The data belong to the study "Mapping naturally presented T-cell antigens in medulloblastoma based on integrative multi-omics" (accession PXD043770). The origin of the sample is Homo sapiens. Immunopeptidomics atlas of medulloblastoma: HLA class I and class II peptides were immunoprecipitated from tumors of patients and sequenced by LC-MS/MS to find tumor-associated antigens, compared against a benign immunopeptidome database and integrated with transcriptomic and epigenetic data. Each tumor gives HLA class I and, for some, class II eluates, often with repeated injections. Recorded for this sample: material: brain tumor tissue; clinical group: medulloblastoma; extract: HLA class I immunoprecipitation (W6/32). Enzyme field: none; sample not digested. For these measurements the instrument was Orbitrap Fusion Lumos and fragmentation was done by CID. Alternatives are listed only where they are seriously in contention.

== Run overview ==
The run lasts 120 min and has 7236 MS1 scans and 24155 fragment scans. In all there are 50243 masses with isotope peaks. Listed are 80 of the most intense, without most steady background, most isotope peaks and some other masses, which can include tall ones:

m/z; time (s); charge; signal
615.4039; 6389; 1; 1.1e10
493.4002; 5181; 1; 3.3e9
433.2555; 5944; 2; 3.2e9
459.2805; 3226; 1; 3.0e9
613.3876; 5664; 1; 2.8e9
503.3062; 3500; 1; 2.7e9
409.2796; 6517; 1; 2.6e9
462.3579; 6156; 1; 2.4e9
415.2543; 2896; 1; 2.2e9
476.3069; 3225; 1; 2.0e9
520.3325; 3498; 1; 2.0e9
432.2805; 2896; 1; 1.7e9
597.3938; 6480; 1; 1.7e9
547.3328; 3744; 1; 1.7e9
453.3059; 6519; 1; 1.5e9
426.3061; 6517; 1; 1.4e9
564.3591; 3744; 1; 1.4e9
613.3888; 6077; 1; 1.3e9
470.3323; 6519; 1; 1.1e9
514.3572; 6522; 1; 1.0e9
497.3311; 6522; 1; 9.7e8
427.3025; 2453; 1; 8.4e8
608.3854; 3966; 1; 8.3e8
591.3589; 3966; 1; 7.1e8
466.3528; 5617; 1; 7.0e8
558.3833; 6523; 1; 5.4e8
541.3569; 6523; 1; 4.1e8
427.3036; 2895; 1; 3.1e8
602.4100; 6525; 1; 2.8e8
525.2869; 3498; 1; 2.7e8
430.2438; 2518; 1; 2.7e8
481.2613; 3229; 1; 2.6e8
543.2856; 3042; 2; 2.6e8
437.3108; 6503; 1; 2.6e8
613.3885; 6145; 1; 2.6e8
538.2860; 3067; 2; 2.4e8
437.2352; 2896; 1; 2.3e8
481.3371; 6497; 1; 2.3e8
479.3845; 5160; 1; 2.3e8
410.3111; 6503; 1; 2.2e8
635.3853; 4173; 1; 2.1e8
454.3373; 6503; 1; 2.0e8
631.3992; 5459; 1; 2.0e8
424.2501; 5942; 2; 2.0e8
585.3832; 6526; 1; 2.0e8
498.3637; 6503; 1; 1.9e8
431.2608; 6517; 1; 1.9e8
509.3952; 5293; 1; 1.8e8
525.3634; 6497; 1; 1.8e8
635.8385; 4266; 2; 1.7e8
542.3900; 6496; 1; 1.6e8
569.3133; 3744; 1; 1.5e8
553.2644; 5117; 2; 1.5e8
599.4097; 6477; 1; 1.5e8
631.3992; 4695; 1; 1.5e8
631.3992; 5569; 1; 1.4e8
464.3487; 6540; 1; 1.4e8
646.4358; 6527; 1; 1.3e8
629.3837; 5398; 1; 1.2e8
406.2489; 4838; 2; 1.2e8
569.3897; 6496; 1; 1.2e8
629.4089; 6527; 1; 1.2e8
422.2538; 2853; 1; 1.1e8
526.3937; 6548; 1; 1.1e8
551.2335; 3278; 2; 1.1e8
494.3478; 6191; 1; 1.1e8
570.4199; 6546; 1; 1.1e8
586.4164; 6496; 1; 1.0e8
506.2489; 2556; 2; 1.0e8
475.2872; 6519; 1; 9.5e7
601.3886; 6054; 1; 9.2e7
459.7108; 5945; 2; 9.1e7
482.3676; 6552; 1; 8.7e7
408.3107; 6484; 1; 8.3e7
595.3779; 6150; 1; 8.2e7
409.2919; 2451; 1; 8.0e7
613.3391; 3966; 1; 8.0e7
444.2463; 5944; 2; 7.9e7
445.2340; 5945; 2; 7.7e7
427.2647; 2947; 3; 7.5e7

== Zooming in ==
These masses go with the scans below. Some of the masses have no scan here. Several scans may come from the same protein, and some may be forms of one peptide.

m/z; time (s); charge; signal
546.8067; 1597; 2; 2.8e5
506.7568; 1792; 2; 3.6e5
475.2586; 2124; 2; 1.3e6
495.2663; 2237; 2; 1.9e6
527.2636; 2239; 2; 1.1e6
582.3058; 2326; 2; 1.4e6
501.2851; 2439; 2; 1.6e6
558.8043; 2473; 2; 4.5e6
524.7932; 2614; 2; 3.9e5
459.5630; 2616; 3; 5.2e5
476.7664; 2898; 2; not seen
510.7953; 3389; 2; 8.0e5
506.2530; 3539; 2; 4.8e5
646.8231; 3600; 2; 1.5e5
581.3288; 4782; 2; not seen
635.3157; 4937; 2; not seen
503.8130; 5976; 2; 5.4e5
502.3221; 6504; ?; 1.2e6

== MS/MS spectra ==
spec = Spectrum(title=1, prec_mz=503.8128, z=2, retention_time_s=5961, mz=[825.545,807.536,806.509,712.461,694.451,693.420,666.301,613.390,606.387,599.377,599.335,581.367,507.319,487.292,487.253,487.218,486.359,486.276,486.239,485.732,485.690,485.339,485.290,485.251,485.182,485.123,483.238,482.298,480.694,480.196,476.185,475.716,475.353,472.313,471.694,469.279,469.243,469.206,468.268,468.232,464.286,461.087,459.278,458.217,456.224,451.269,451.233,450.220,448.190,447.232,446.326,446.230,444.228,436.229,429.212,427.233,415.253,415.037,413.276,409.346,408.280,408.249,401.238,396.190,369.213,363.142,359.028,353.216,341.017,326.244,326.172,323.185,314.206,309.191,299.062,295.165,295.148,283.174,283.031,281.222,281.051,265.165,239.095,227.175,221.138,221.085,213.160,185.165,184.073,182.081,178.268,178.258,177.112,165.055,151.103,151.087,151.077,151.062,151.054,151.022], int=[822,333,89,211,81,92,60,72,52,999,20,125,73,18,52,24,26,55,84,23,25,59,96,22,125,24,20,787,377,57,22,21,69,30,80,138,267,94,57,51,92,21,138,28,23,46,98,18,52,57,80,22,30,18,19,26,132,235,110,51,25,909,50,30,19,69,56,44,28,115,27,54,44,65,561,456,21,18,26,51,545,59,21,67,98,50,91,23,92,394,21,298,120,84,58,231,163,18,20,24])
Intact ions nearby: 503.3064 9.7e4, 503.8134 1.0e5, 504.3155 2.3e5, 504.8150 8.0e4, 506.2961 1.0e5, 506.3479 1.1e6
Possible peptides:
1) SLLSVVLLY - 0.99
Source protein: Lysosomal dipeptide transporter MFSD1 (MFSD1, Q9H3U5)
Annotated peaks:
| m/z | ion |
|---|---|
| 599.377 | b6 |
| 408.249 | y3 |
| 825.545 | b8 |
| 482.298 | b5-H2O |
| 295.165 | y2 |
| 182.081 | y1 |
| 807.536 | b8-H2O |
| 712.461 | b7 |
| 581.367 | b6-H2O |
| 326.244 | int VLL |
| 413.276 | int LLSV |
| 693.420 | y6 |
| 213.160 | int VL |
| 806.509 | y7 |
| 694.451 | b7-H2O |
| 507.319 | y4 |
| 227.175 | int LL |
| 606.387 | y5 |
| 401.238 | b4 |
| 314.206 | b3 |
| 185.165 | int VL-CO |

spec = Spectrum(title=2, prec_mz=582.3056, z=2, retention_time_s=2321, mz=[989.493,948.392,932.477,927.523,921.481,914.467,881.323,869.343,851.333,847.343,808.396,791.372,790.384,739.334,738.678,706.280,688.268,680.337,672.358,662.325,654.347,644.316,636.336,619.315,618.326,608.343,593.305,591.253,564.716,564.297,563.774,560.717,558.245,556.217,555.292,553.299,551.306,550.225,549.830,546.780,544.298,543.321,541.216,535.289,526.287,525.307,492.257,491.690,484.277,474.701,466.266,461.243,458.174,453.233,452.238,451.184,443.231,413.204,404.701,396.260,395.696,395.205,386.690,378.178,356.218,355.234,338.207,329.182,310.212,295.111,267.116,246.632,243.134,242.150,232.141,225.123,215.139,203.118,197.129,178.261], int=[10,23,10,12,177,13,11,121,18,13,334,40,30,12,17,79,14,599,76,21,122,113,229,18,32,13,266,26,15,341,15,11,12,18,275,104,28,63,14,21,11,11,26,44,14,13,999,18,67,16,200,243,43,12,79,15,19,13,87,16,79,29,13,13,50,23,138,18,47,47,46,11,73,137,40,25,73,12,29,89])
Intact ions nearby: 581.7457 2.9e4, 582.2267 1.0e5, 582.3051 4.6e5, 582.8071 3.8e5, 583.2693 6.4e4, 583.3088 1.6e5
Possible peptides:
1) EIIQSTPYGR - 0.99
Source protein: C-myc promoter-binding protein (DENND4A, Q7Z401)
Annotated peaks:
| m/z | ion |
|---|---|
| 492.257 | y4 |
| 680.337 | y6 |
| 808.396 | y7 |
| 593.305 | y5 |
| 461.243 | y8++ |
| 466.266 | b4-H2O |
| 921.481 | y8 |
| 338.207 | b3-H2O |
| 242.150 | int IQ |
| 654.347 | b6-H2O |
| 553.299 | b5-H2O |
| 404.701 | y7++ |
| 395.696 | y7-H2O++ |
| 452.238 | y8-H2O++ |
| 672.358 | b6 |
| 215.139 | a2 |
| 243.134 | b2 |
| 484.277 | b4 |
| 356.218 | b3 |
| 791.372 | y7-NH3 |
| 232.141 | y2 |
| 790.384 | y7-H2O |
| 395.205 | y3 |
| 225.123 | b2-H2O |
| 355.234 | int IIQ |
| 662.325 | y6-H2O |
| 329.182 | int IQS |
| 378.178 | y3-NH3 |
| 914.467 | b8-H2O |
| 989.493 | b9 |
| 932.477 | b8 |

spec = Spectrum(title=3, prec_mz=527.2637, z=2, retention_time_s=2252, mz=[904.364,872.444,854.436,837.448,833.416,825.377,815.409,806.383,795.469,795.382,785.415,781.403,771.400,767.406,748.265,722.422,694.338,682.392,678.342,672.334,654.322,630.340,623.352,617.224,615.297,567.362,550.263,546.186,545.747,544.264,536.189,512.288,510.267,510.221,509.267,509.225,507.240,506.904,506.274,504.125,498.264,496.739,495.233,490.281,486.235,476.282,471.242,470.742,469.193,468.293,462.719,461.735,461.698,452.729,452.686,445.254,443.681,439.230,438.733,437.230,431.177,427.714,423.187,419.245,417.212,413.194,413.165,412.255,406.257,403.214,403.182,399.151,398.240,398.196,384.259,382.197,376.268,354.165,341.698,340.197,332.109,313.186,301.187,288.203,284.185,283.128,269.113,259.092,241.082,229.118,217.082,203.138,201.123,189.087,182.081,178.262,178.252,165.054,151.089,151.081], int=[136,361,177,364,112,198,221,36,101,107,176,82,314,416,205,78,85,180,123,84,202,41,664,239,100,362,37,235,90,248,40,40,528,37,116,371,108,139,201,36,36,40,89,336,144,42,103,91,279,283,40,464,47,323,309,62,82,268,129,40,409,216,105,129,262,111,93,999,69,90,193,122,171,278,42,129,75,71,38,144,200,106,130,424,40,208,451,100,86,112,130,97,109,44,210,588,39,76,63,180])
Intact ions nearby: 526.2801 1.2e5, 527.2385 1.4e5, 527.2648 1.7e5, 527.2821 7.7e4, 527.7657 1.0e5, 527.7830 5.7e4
Possible peptides:
1) SEDVIARTY - 0.99
Source protein: E3 ubiquitin-protein ligase UBR2 (UBR2, Q8IWV8)
Annotated peaks:
| m/z | ion |
|---|---|
| 623.352 | y5 |
| 510.267 | y4 |
| 431.177 | b4 |
| 837.448 | y7 |
| 872.444 | b8 |
| 771.400 | b7 |
| 439.230 | y3 |
| 544.264 | b5 |
| 182.081 | y1 |
| 283.128 | y2 |
| 332.109 | b3 |
| 403.182 | a4 |
| 854.436 | b8-H2O |
| 217.082 | b2 |
| 615.297 | b6 |
| 413.165 | b4-H2O |
| 722.422 | y6 |
| 189.087 | a2 |

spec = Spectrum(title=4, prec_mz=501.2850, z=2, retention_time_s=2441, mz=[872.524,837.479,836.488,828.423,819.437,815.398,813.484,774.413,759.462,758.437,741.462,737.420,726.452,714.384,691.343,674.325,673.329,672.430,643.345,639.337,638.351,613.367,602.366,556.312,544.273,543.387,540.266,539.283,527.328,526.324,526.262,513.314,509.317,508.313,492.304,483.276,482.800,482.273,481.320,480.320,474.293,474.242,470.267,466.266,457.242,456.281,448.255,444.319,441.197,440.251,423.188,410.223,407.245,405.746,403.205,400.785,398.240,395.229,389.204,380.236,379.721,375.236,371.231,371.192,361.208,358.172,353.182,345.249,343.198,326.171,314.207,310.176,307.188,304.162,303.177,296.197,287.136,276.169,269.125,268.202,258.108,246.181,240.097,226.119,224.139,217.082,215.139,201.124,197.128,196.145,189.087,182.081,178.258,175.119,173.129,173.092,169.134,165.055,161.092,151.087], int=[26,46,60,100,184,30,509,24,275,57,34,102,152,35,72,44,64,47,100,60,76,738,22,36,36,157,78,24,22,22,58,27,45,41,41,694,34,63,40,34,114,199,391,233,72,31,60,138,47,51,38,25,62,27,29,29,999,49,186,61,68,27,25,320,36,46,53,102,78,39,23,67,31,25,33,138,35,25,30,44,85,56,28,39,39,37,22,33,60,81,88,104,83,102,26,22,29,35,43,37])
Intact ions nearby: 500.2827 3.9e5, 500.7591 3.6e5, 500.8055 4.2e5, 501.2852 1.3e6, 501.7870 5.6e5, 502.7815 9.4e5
Possible peptides:
1) TSSIIPVER - 0.99
Source protein: Receptor-type tyrosine-protein phosphatase zeta (PTPRZ1, P23471)
Annotated peaks:
| m/z | ion |
|---|---|
| 398.240 | y7-H2O++ |
| 613.367 | y5 |
| 813.484 | y7 |
| 371.192 | b4-H2O |
| 389.204 | b4 |
| 726.452 | y6 |
| 296.197 | int SII-H2O |
| 175.119 | y1 |
| 189.087 | b2 |
| 258.108 | b3-H2O |
| 482.273 | y4-H2O |
| 407.245 | y7++ |
| 161.092 | a2 |
| 326.171 | int PVE |
| 361.208 | a4 |
| 287.136 | y2-NH3 |
| 307.188 | y5++ |
| 304.162 | y2 |
| 314.207 | int SII |
Probably mixed in: ATNASVFKY (2+, m/z 500.76): b2 173.092, y1 182.081, y2 310.176, b4 358.172, y3 457.242, b6 544.273, y4 556.312, y5 643.345, b7 691.343, y6 714.384, b8 819.437, y7 828.423

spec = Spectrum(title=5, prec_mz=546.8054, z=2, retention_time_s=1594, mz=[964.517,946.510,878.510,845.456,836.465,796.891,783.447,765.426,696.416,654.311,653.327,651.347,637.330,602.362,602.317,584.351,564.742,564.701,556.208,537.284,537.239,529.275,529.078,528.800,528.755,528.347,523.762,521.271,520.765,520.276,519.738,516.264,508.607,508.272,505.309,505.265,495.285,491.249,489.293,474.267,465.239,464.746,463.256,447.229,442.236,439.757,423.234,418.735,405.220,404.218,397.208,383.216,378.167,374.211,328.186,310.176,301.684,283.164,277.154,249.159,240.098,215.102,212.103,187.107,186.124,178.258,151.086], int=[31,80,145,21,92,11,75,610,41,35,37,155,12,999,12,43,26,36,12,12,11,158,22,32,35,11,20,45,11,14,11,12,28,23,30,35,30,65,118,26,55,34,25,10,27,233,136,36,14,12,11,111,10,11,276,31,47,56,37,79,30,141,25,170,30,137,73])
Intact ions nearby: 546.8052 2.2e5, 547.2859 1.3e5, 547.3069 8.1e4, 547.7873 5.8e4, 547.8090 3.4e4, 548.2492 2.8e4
Possible peptides:
1) DVIYPTRTK - 0.99
Source protein: RNA-binding protein 43 (RBM43, Q6ZSC3)
Annotated peaks:
| m/z | ion |
|---|---|
| 602.362 | y5 |
| 765.426 | y6 |
| 328.186 | b3 |
| 439.757 | y7++ |
| 187.107 | a2 |
| 878.510 | y7 |
| 215.102 | b2 |
| 423.234 | b7++ |
| 489.293 | y8++ |
| 383.216 | y6++ |
| 249.159 | int IY-CO |
| 491.249 | b4 |
| 465.239 | b8-NH3++ |
| 301.684 | y5++ |
| 584.351 | y5-H2O |
| 277.154 | int IY |
| 464.746 | b8-H2O++ |
| 310.176 | b3-H2O |
| 505.309 | y4 |
| 463.256 | a4 |
| 845.456 | b7 |
| 374.211 | y6-H2O++ |

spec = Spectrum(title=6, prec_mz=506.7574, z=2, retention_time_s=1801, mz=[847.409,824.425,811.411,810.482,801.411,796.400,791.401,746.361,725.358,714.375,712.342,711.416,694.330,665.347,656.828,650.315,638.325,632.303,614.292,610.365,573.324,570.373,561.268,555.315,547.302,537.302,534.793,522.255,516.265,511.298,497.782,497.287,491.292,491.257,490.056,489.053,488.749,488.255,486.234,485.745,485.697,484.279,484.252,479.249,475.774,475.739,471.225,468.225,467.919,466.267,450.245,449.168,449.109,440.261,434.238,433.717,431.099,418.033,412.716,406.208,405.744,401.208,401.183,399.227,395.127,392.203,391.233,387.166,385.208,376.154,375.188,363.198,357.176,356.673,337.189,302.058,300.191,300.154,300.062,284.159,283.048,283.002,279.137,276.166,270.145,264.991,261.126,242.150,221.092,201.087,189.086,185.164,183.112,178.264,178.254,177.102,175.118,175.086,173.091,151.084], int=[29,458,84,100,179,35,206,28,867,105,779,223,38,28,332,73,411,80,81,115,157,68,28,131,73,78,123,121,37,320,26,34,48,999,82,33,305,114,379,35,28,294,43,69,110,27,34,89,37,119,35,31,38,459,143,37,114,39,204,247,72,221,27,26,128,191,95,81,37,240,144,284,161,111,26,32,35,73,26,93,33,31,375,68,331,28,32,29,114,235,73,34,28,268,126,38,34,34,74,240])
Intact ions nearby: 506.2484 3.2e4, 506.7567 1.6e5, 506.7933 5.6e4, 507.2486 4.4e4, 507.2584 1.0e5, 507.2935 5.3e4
Possible peptides:
1) STVSFGASTR - 0.99
Source protein: Nuclear inhibitor of protein phosphatase 1 (PPP1R8, Q12972)
Annotated peaks:
| m/z | ion |
|---|---|
| 491.257 | y5 |
| 725.358 | y7 |
| 824.425 | y8 |
| 638.325 | y6 |
| 270.145 | b3-H2O |
| 363.198 | y3 |
| 412.716 | y8++ |
| 357.176 | b4-H2O |
| 375.188 | b4 |
| 434.238 | y4 |
| 522.255 | b5 |
| 632.303 | b7-H2O |
| 189.086 | b2 |
| 650.315 | b7 |
| 276.166 | y2 |
| 175.118 | y1 |
| 561.268 | b6-H2O |

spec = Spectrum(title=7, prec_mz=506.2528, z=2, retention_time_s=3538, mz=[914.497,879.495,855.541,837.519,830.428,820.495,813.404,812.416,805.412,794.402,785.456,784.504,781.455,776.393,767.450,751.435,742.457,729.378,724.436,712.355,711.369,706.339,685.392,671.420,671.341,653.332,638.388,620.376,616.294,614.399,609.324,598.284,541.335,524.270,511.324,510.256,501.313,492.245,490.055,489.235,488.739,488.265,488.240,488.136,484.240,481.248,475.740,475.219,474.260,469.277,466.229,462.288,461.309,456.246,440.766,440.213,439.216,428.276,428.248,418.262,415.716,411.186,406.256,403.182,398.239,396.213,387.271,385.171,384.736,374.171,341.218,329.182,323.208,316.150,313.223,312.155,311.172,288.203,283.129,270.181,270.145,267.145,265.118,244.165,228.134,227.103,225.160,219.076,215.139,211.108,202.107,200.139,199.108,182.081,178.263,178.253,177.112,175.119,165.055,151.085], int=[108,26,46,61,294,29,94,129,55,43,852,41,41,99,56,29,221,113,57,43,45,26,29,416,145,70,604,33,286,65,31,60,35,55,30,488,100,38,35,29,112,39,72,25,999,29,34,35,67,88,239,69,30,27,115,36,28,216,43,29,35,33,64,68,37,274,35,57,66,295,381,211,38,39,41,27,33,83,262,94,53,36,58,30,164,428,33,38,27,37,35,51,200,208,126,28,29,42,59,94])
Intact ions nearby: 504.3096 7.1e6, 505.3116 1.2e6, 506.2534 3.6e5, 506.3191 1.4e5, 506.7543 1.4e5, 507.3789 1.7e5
Possible peptides:
1) STVDVNLTY - 0.99
Source protein: Ankyrin repeat and SAM domain-containing protein 1A (ANKS1A, Q92625)
Annotated peaks:
| m/z | ion |
|---|---|
| 484.240 | b5-H2O |
| 510.256 | y4 |
| 830.428 | b8 |
| 616.294 | b6 |
| 396.213 | y3 |
| 283.129 | y2 |
| 329.182 | int NLT |
| 182.081 | y1 |
| 812.416 | b8-H2O |
| 729.378 | b7 |
| 813.404 | b8-NH3 |
| 403.182 | b4 |
| 598.284 | b6-H2O |
| 265.118 | y2-H2O |
| 385.171 | b4-H2O |
| 805.412 | y7-H2O |
| 270.145 | b3-H2O |
| 711.369 | b7-H2O |
| 428.248 | int VNLT |
| 712.355 | b7-NH3 |
| 316.150 | int TVD |
| 492.245 | y4-H2O |
| 311.172 | int NLT-H2O |
| 609.324 | y5 |
| 706.339 | y6-H2O |

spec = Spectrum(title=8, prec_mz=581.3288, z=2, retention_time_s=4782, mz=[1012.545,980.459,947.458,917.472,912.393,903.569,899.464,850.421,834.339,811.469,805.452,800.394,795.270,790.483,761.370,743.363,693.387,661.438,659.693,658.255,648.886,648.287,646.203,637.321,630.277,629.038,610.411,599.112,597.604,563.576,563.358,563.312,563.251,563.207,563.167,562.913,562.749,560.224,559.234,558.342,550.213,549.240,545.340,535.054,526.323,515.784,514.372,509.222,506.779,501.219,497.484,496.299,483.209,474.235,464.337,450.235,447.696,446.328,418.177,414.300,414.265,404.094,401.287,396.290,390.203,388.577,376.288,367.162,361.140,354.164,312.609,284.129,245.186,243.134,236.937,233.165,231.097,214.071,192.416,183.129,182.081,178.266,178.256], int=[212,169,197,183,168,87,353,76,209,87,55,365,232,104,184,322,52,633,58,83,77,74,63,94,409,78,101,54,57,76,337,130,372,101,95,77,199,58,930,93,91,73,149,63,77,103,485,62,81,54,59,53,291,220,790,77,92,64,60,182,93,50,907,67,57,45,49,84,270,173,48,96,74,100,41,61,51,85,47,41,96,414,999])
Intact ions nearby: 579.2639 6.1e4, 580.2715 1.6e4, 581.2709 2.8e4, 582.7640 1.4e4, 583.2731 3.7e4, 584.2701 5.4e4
Possible peptides:
1) EELEFIRIL - 0.99
Source protein: Microtubule-actin cross-linking factor 1, isoforms 1/2/3/4/5 (MACF1, Q9UPN3)
Annotated peaks:
| m/z | ion |
|---|---|
| 401.287 | y3 |
| 661.438 | y5 |
| 514.372 | y4 |
| 630.277 | b5-H2O |
| 899.464 | b7-H2O |
| 743.363 | b6-H2O |
| 483.209 | b4-H2O |
| 1012.545 | b8-H2O |
| 761.370 | b6 |
| 917.472 | b7 |
| 354.164 | b3-H2O |
| 790.483 | y6 |
| 515.784 | b8++ |
| 903.569 | y7 |
| 506.779 | b8-H2O++ |
| 450.235 | b7-H2O++ |
| 245.186 | y2 |
| 648.287 | b5 |
| 390.203 | int LEF |
| 501.219 | b4 |
| 231.097 | a2 |

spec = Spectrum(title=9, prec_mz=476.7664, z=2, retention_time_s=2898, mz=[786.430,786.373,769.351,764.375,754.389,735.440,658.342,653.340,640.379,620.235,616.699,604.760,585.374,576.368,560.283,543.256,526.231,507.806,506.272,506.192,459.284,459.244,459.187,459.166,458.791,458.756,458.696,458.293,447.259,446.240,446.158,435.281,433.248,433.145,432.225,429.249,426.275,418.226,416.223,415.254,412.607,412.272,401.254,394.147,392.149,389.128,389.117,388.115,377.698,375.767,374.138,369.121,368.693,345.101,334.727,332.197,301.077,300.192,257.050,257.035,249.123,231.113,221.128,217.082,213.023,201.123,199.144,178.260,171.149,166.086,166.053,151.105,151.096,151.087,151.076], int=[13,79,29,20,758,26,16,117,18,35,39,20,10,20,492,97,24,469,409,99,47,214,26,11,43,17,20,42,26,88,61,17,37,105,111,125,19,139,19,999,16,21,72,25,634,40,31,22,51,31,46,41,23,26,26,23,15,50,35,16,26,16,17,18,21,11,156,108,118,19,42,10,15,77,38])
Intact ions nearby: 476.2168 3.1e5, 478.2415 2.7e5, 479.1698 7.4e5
Possible peptides:
1) VVTFPRAY - 0.85
2) none of these - 0.15
Source protein: Lysine-specific demethylase 5A (KDM5A, P29375)
Annotated peaks:
| m/z | ion |
|---|---|
| 754.389 | y6 |
| 506.272 | y4 |
| 199.144 | b2 |
| 418.226 | y7-H2O++ |
| 429.249 | b4-H2O |
| 171.149 | a2 |
| 653.340 | y5 |
| 377.698 | y6++ |
| 300.192 | b3 |
| 447.259 | b4 |
| 368.693 | y6-H2O++ |

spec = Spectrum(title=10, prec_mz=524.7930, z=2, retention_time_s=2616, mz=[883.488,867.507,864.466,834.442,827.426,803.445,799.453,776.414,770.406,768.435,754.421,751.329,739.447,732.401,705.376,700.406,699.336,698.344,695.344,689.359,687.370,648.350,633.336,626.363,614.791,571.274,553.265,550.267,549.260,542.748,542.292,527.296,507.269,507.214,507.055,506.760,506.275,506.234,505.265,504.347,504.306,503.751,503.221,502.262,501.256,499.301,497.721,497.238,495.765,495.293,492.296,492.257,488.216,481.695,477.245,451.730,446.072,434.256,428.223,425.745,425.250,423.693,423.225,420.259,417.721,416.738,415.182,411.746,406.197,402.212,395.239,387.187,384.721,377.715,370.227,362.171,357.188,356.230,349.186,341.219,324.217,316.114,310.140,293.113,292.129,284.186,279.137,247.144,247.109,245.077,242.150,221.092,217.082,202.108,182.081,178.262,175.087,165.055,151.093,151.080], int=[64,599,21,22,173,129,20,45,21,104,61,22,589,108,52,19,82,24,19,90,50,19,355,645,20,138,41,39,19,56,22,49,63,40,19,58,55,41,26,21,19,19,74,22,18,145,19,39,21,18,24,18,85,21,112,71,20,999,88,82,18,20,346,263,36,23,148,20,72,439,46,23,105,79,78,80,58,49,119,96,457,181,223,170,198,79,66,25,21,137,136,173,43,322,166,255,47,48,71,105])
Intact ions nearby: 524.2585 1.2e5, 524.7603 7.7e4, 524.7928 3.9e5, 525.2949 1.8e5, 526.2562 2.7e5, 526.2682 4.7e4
Possible peptides:
1) AERAVVLQY - 0.99
Source protein: Exocyst complex component 3-like protein (EXOC3L1, Q86VI1)
Annotated peaks:
| m/z | ion |
|---|---|
| 434.256 | b8++ |
| 626.363 | b6 |
| 867.507 | b8 |
| 739.447 | b7 |
| 423.225 | y3 |
| 310.140 | y2 |
| 292.129 | y2-H2O |
| 293.113 | y2-NH3 |
| 182.081 | y1 |
| 499.301 | a5 |
| 341.219 | int VLQ |
| 428.223 | b4 |
| 425.745 | b8-NH3++ |
| 370.227 | b7++ |
| 406.197 | y3-NH3 |
| 357.188 | b3 |
| 527.296 | b5 |
| 505.265 | y4-NH3 |
| 425.250 | b8-H2O++ |

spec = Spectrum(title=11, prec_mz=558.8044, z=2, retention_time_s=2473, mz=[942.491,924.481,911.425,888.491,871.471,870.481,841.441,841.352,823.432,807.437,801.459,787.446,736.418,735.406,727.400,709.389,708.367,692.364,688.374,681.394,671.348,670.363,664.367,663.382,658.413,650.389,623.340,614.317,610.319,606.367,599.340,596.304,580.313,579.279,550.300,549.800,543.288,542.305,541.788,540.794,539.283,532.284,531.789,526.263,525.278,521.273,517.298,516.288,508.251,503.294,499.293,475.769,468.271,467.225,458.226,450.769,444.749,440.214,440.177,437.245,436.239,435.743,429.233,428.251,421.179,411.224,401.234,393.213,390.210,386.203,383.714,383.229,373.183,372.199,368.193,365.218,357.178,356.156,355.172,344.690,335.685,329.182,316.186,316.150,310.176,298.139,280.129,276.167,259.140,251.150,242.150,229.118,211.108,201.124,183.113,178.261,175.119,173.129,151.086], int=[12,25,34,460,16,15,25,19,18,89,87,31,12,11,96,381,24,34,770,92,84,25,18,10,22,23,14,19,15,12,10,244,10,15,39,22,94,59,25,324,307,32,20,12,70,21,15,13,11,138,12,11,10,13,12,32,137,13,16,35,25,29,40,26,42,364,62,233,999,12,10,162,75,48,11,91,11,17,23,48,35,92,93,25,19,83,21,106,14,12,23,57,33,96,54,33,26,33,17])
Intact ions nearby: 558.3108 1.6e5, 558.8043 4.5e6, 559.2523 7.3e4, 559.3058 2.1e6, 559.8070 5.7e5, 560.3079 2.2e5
Possible peptides:
1) EVSLQGINTR - 0.99
Source protein: Actin-binding protein WASF2 (WASF2, Q9Y6W5)
Annotated peaks:
| m/z | ion |
|---|---|
| 390.210 | y3 |
| 688.374 | y6 |
| 888.491 | y8 |
| 709.389 | b7-H2O |
| 411.224 | b4-H2O |
| 539.283 | b5-H2O |
| 596.304 | b6-H2O |
| 503.294 | y4 |
| 444.749 | y8++ |
| 276.167 | y2 |
| 201.124 | a2 |
| 727.400 | b7 |
| 543.288 | y5-NH3 |
| 329.182 | int SLQ |
| 801.459 | y7 |
| 671.348 | y6-NH3 |
| 298.139 | b3-H2O |
| 373.183 | y3-NH3 |
| 401.234 | y7++ |
| 542.305 | y5-H2O |
| 229.118 | b2 |
| 344.690 | y6++ |
| 372.199 | y3-H2O |
| 429.233 | b4 |
| 335.685 | y6-H2O++ |
| 211.108 | b2-H2O |
| 435.743 | y8-H2O++ |
| 428.251 | int VSLQ |
| 175.119 | y1 |
| 924.481 | b9-H2O |
| 316.150 | b3 |
| 670.363 | y6-H2O |
| 841.441 | b8 |
| 436.239 | y8-NH3++ |
| 242.150 | int LQ |
| 549.800 | prec-H2O++ |
| 614.317 | b6 |
| 823.432 | b8-H2O |
| 871.471 | y8-NH3 |
| 870.481 | y8-H2O |
| 259.140 | y2-NH3 |
| 386.203 | int SLQG |
| 942.491 | b9 |

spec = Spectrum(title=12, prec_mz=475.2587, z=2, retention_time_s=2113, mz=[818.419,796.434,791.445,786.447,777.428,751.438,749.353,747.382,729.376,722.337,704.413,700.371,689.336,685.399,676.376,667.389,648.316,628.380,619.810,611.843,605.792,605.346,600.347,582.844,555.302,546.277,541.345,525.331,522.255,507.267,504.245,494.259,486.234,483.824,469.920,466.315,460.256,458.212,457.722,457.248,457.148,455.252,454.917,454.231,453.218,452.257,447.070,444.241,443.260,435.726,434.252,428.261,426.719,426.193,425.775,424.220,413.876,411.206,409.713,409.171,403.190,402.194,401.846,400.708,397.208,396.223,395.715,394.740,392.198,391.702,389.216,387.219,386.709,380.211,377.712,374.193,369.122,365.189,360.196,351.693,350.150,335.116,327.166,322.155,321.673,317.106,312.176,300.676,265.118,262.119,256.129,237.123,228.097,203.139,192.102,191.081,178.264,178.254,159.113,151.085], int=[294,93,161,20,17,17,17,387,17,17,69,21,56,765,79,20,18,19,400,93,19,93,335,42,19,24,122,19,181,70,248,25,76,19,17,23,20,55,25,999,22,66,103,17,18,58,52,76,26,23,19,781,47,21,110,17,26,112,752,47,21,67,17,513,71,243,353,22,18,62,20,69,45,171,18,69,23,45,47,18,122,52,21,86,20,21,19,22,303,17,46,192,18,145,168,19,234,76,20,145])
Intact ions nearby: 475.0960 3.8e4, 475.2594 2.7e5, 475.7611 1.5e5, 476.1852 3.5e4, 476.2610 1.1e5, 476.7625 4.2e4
Possible peptides: none found

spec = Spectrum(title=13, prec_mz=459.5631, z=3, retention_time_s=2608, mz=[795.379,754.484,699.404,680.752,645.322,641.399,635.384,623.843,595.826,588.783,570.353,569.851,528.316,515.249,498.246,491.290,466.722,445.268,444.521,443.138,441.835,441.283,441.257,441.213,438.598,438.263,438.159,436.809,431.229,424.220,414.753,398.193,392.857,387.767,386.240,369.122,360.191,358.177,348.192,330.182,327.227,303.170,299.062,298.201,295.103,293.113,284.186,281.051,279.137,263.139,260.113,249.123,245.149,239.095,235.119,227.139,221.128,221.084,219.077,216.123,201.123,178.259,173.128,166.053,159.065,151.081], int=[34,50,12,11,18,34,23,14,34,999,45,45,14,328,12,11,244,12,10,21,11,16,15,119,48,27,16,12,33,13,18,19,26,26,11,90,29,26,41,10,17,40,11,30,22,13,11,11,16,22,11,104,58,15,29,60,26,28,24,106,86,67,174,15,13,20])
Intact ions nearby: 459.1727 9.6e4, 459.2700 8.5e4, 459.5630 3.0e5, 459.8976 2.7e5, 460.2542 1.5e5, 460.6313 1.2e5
Possible peptides:
1) SLFPHPHIHEY - 0.99
Source protein: FHF complex subunit HOOK interacting protein 2A (FHIP2A, Q5W0V3)
Annotated peaks:
| m/z | ion |
|---|---|
| 588.783 | y9++ |
| 515.249 | y8++ |
| 466.722 | y7++ |
| 173.128 | a2 |
| 201.123 | b2 |
| 348.192 | b3 |
| 795.379 | y6 |
| 235.119 | int PH |
| 392.857 | y9+++ |
| 398.193 | y6++ |
| 645.322 | y10++ |
| 293.113 | y2-H2O |
| 330.182 | b3-H2O |

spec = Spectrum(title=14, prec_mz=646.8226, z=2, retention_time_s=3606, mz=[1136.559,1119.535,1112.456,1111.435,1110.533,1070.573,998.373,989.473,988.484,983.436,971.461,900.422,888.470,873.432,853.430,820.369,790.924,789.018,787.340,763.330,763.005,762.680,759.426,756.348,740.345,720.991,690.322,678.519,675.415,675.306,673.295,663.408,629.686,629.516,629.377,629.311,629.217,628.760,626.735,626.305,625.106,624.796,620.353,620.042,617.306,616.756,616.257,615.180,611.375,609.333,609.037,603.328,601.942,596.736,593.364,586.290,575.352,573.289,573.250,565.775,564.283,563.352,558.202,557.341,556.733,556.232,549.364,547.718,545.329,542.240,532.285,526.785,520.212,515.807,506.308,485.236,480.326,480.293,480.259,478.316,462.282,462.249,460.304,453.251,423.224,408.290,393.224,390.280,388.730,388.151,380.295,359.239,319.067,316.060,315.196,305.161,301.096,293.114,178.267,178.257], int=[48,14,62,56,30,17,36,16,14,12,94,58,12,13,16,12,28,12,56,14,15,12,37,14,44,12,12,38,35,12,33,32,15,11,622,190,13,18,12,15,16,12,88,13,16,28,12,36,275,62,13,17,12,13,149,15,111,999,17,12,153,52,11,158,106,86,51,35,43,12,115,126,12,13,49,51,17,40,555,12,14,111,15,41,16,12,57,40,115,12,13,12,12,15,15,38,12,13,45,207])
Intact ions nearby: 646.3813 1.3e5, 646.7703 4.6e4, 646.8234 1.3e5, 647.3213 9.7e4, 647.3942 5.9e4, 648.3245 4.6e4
Possible peptides:
1) [Gln->pyro-Glu]-QEFERNLARF - 0.99
Source protein: Nucleolar transcription factor 1 (UBTF, P17480)
Annotated peaks:
| m/z | ion |
|---|---|
| 564.283 | b9++ |
| 526.785 | y8++ |
| 388.730 | y6++ |
| 971.461 | b8 |
| 620.353 | y5 |
| 900.422 | b7 |
| 393.224 | y3 |
| 787.340 | b6 |
| 506.308 | y4 |
| 453.251 | y7++ |
| 305.161 | y2-NH3 |
| 759.426 | y6-NH3 |
| 673.295 | b5 |
| 1110.533 | b9-NH3 |
| 603.328 | y5-NH3 |
| 388.151 | b3 |
| 888.470 | y7-NH3 |

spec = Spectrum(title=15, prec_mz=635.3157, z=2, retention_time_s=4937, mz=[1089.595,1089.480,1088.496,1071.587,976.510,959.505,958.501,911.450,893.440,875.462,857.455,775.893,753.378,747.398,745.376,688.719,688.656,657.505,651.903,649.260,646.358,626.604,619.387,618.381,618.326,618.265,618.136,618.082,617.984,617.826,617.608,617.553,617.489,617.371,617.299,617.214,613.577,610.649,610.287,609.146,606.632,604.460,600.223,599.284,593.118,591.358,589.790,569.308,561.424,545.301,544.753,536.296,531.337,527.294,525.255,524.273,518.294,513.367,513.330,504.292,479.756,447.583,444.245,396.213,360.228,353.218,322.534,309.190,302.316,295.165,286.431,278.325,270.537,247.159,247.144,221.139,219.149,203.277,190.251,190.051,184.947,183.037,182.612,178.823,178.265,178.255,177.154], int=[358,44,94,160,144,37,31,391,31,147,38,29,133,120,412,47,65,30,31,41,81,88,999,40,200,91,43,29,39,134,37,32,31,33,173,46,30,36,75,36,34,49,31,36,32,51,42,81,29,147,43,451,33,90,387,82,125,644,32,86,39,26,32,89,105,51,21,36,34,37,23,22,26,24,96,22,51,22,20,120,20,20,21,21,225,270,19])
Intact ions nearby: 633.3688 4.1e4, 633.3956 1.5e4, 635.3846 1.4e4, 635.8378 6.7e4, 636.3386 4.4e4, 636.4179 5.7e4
Possible peptides: unidentified

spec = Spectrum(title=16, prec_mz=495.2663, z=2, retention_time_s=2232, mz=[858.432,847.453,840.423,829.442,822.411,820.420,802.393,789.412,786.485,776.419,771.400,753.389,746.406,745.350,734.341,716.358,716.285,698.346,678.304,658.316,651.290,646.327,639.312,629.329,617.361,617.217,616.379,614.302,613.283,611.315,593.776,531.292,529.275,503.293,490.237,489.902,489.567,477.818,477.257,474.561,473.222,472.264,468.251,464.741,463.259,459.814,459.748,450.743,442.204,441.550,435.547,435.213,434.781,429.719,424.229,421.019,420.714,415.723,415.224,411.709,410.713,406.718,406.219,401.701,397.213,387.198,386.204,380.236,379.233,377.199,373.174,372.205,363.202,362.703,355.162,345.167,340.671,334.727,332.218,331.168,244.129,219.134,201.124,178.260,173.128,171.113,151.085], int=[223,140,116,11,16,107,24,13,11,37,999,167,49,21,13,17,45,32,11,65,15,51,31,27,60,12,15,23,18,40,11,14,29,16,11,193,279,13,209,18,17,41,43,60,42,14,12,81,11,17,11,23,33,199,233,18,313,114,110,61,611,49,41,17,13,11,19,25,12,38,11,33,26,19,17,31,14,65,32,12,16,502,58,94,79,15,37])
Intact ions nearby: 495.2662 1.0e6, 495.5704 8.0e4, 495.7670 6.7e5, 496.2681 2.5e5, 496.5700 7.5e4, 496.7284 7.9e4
Possible peptides:
1) AATEREISL - 0.99
Source protein: Butyrophilin subfamily 3 member A2 (BTN3A2, P78410)
Annotated peaks:
| m/z | ion |
|---|---|
| 771.400 | b7 |
| 219.134 | y2 |
| 420.714 | b8-H2O++ |
| 424.229 | y7++ |
| 858.432 | b8 |
| 429.719 | b8++ |
| 753.389 | b7-H2O |
| 847.453 | y7 |
| 840.423 | b8-H2O |
| 415.723 | y7-H2O++ isotope |
| 415.224 | y7-H2O++ |
| 450.743 | y8-H2O++ |
| 658.316 | b6 |
| 617.361 | y5 |
| 201.124 | y2-H2O |
| 746.406 | y6 |
| 377.199 | b7-H2O++ |
| 332.218 | y3 |
| 529.275 | b5 |
| 386.204 | b7++ |
| 355.162 | b4-H2O |
| 244.129 | b3 |
| 459.748 | y8++ |
| 387.198 | int TER |
| 829.442 | y7-H2O |
| 373.174 | b4 |

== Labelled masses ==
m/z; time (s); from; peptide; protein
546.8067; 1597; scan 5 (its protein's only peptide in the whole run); DVIYPTRTK; RBM43 (rests on one peptide)
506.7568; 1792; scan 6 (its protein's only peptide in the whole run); STVSFGASTR; PPP1R8 (rests on one peptide)
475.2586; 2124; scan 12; unknown; -
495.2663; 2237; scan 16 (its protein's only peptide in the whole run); AATEREISL; BTN3A2 (rests on one peptide)
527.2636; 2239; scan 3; SEDVIARTY; UBR2
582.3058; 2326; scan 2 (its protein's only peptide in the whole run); EIIQSTPYGR; DENND4A (rests on one peptide)
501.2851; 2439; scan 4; TSSIIPVER; PTPRZ1
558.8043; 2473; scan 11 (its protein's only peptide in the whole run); EVSLQGINTR; WASF2 (rests on one peptide)
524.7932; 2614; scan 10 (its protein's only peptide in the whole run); AERAVVLQY; EXOC3L1 (rests on one peptide)
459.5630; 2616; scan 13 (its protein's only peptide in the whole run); SLFPHPHIHEY; FHIP2A (rests on one peptide)
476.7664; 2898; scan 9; VVTFPRAY; KDM5A
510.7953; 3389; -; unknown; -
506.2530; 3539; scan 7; STVDVNLTY; ANKS1A
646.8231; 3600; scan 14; [Gln->pyro-Glu]-QEFERNLARF; UBTF
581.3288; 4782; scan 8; EELEFIRIL; MACF1
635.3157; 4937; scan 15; unknown; -
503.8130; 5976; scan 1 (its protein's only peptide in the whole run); SLLSVVLLY; MFSD1 (rests on one peptide)
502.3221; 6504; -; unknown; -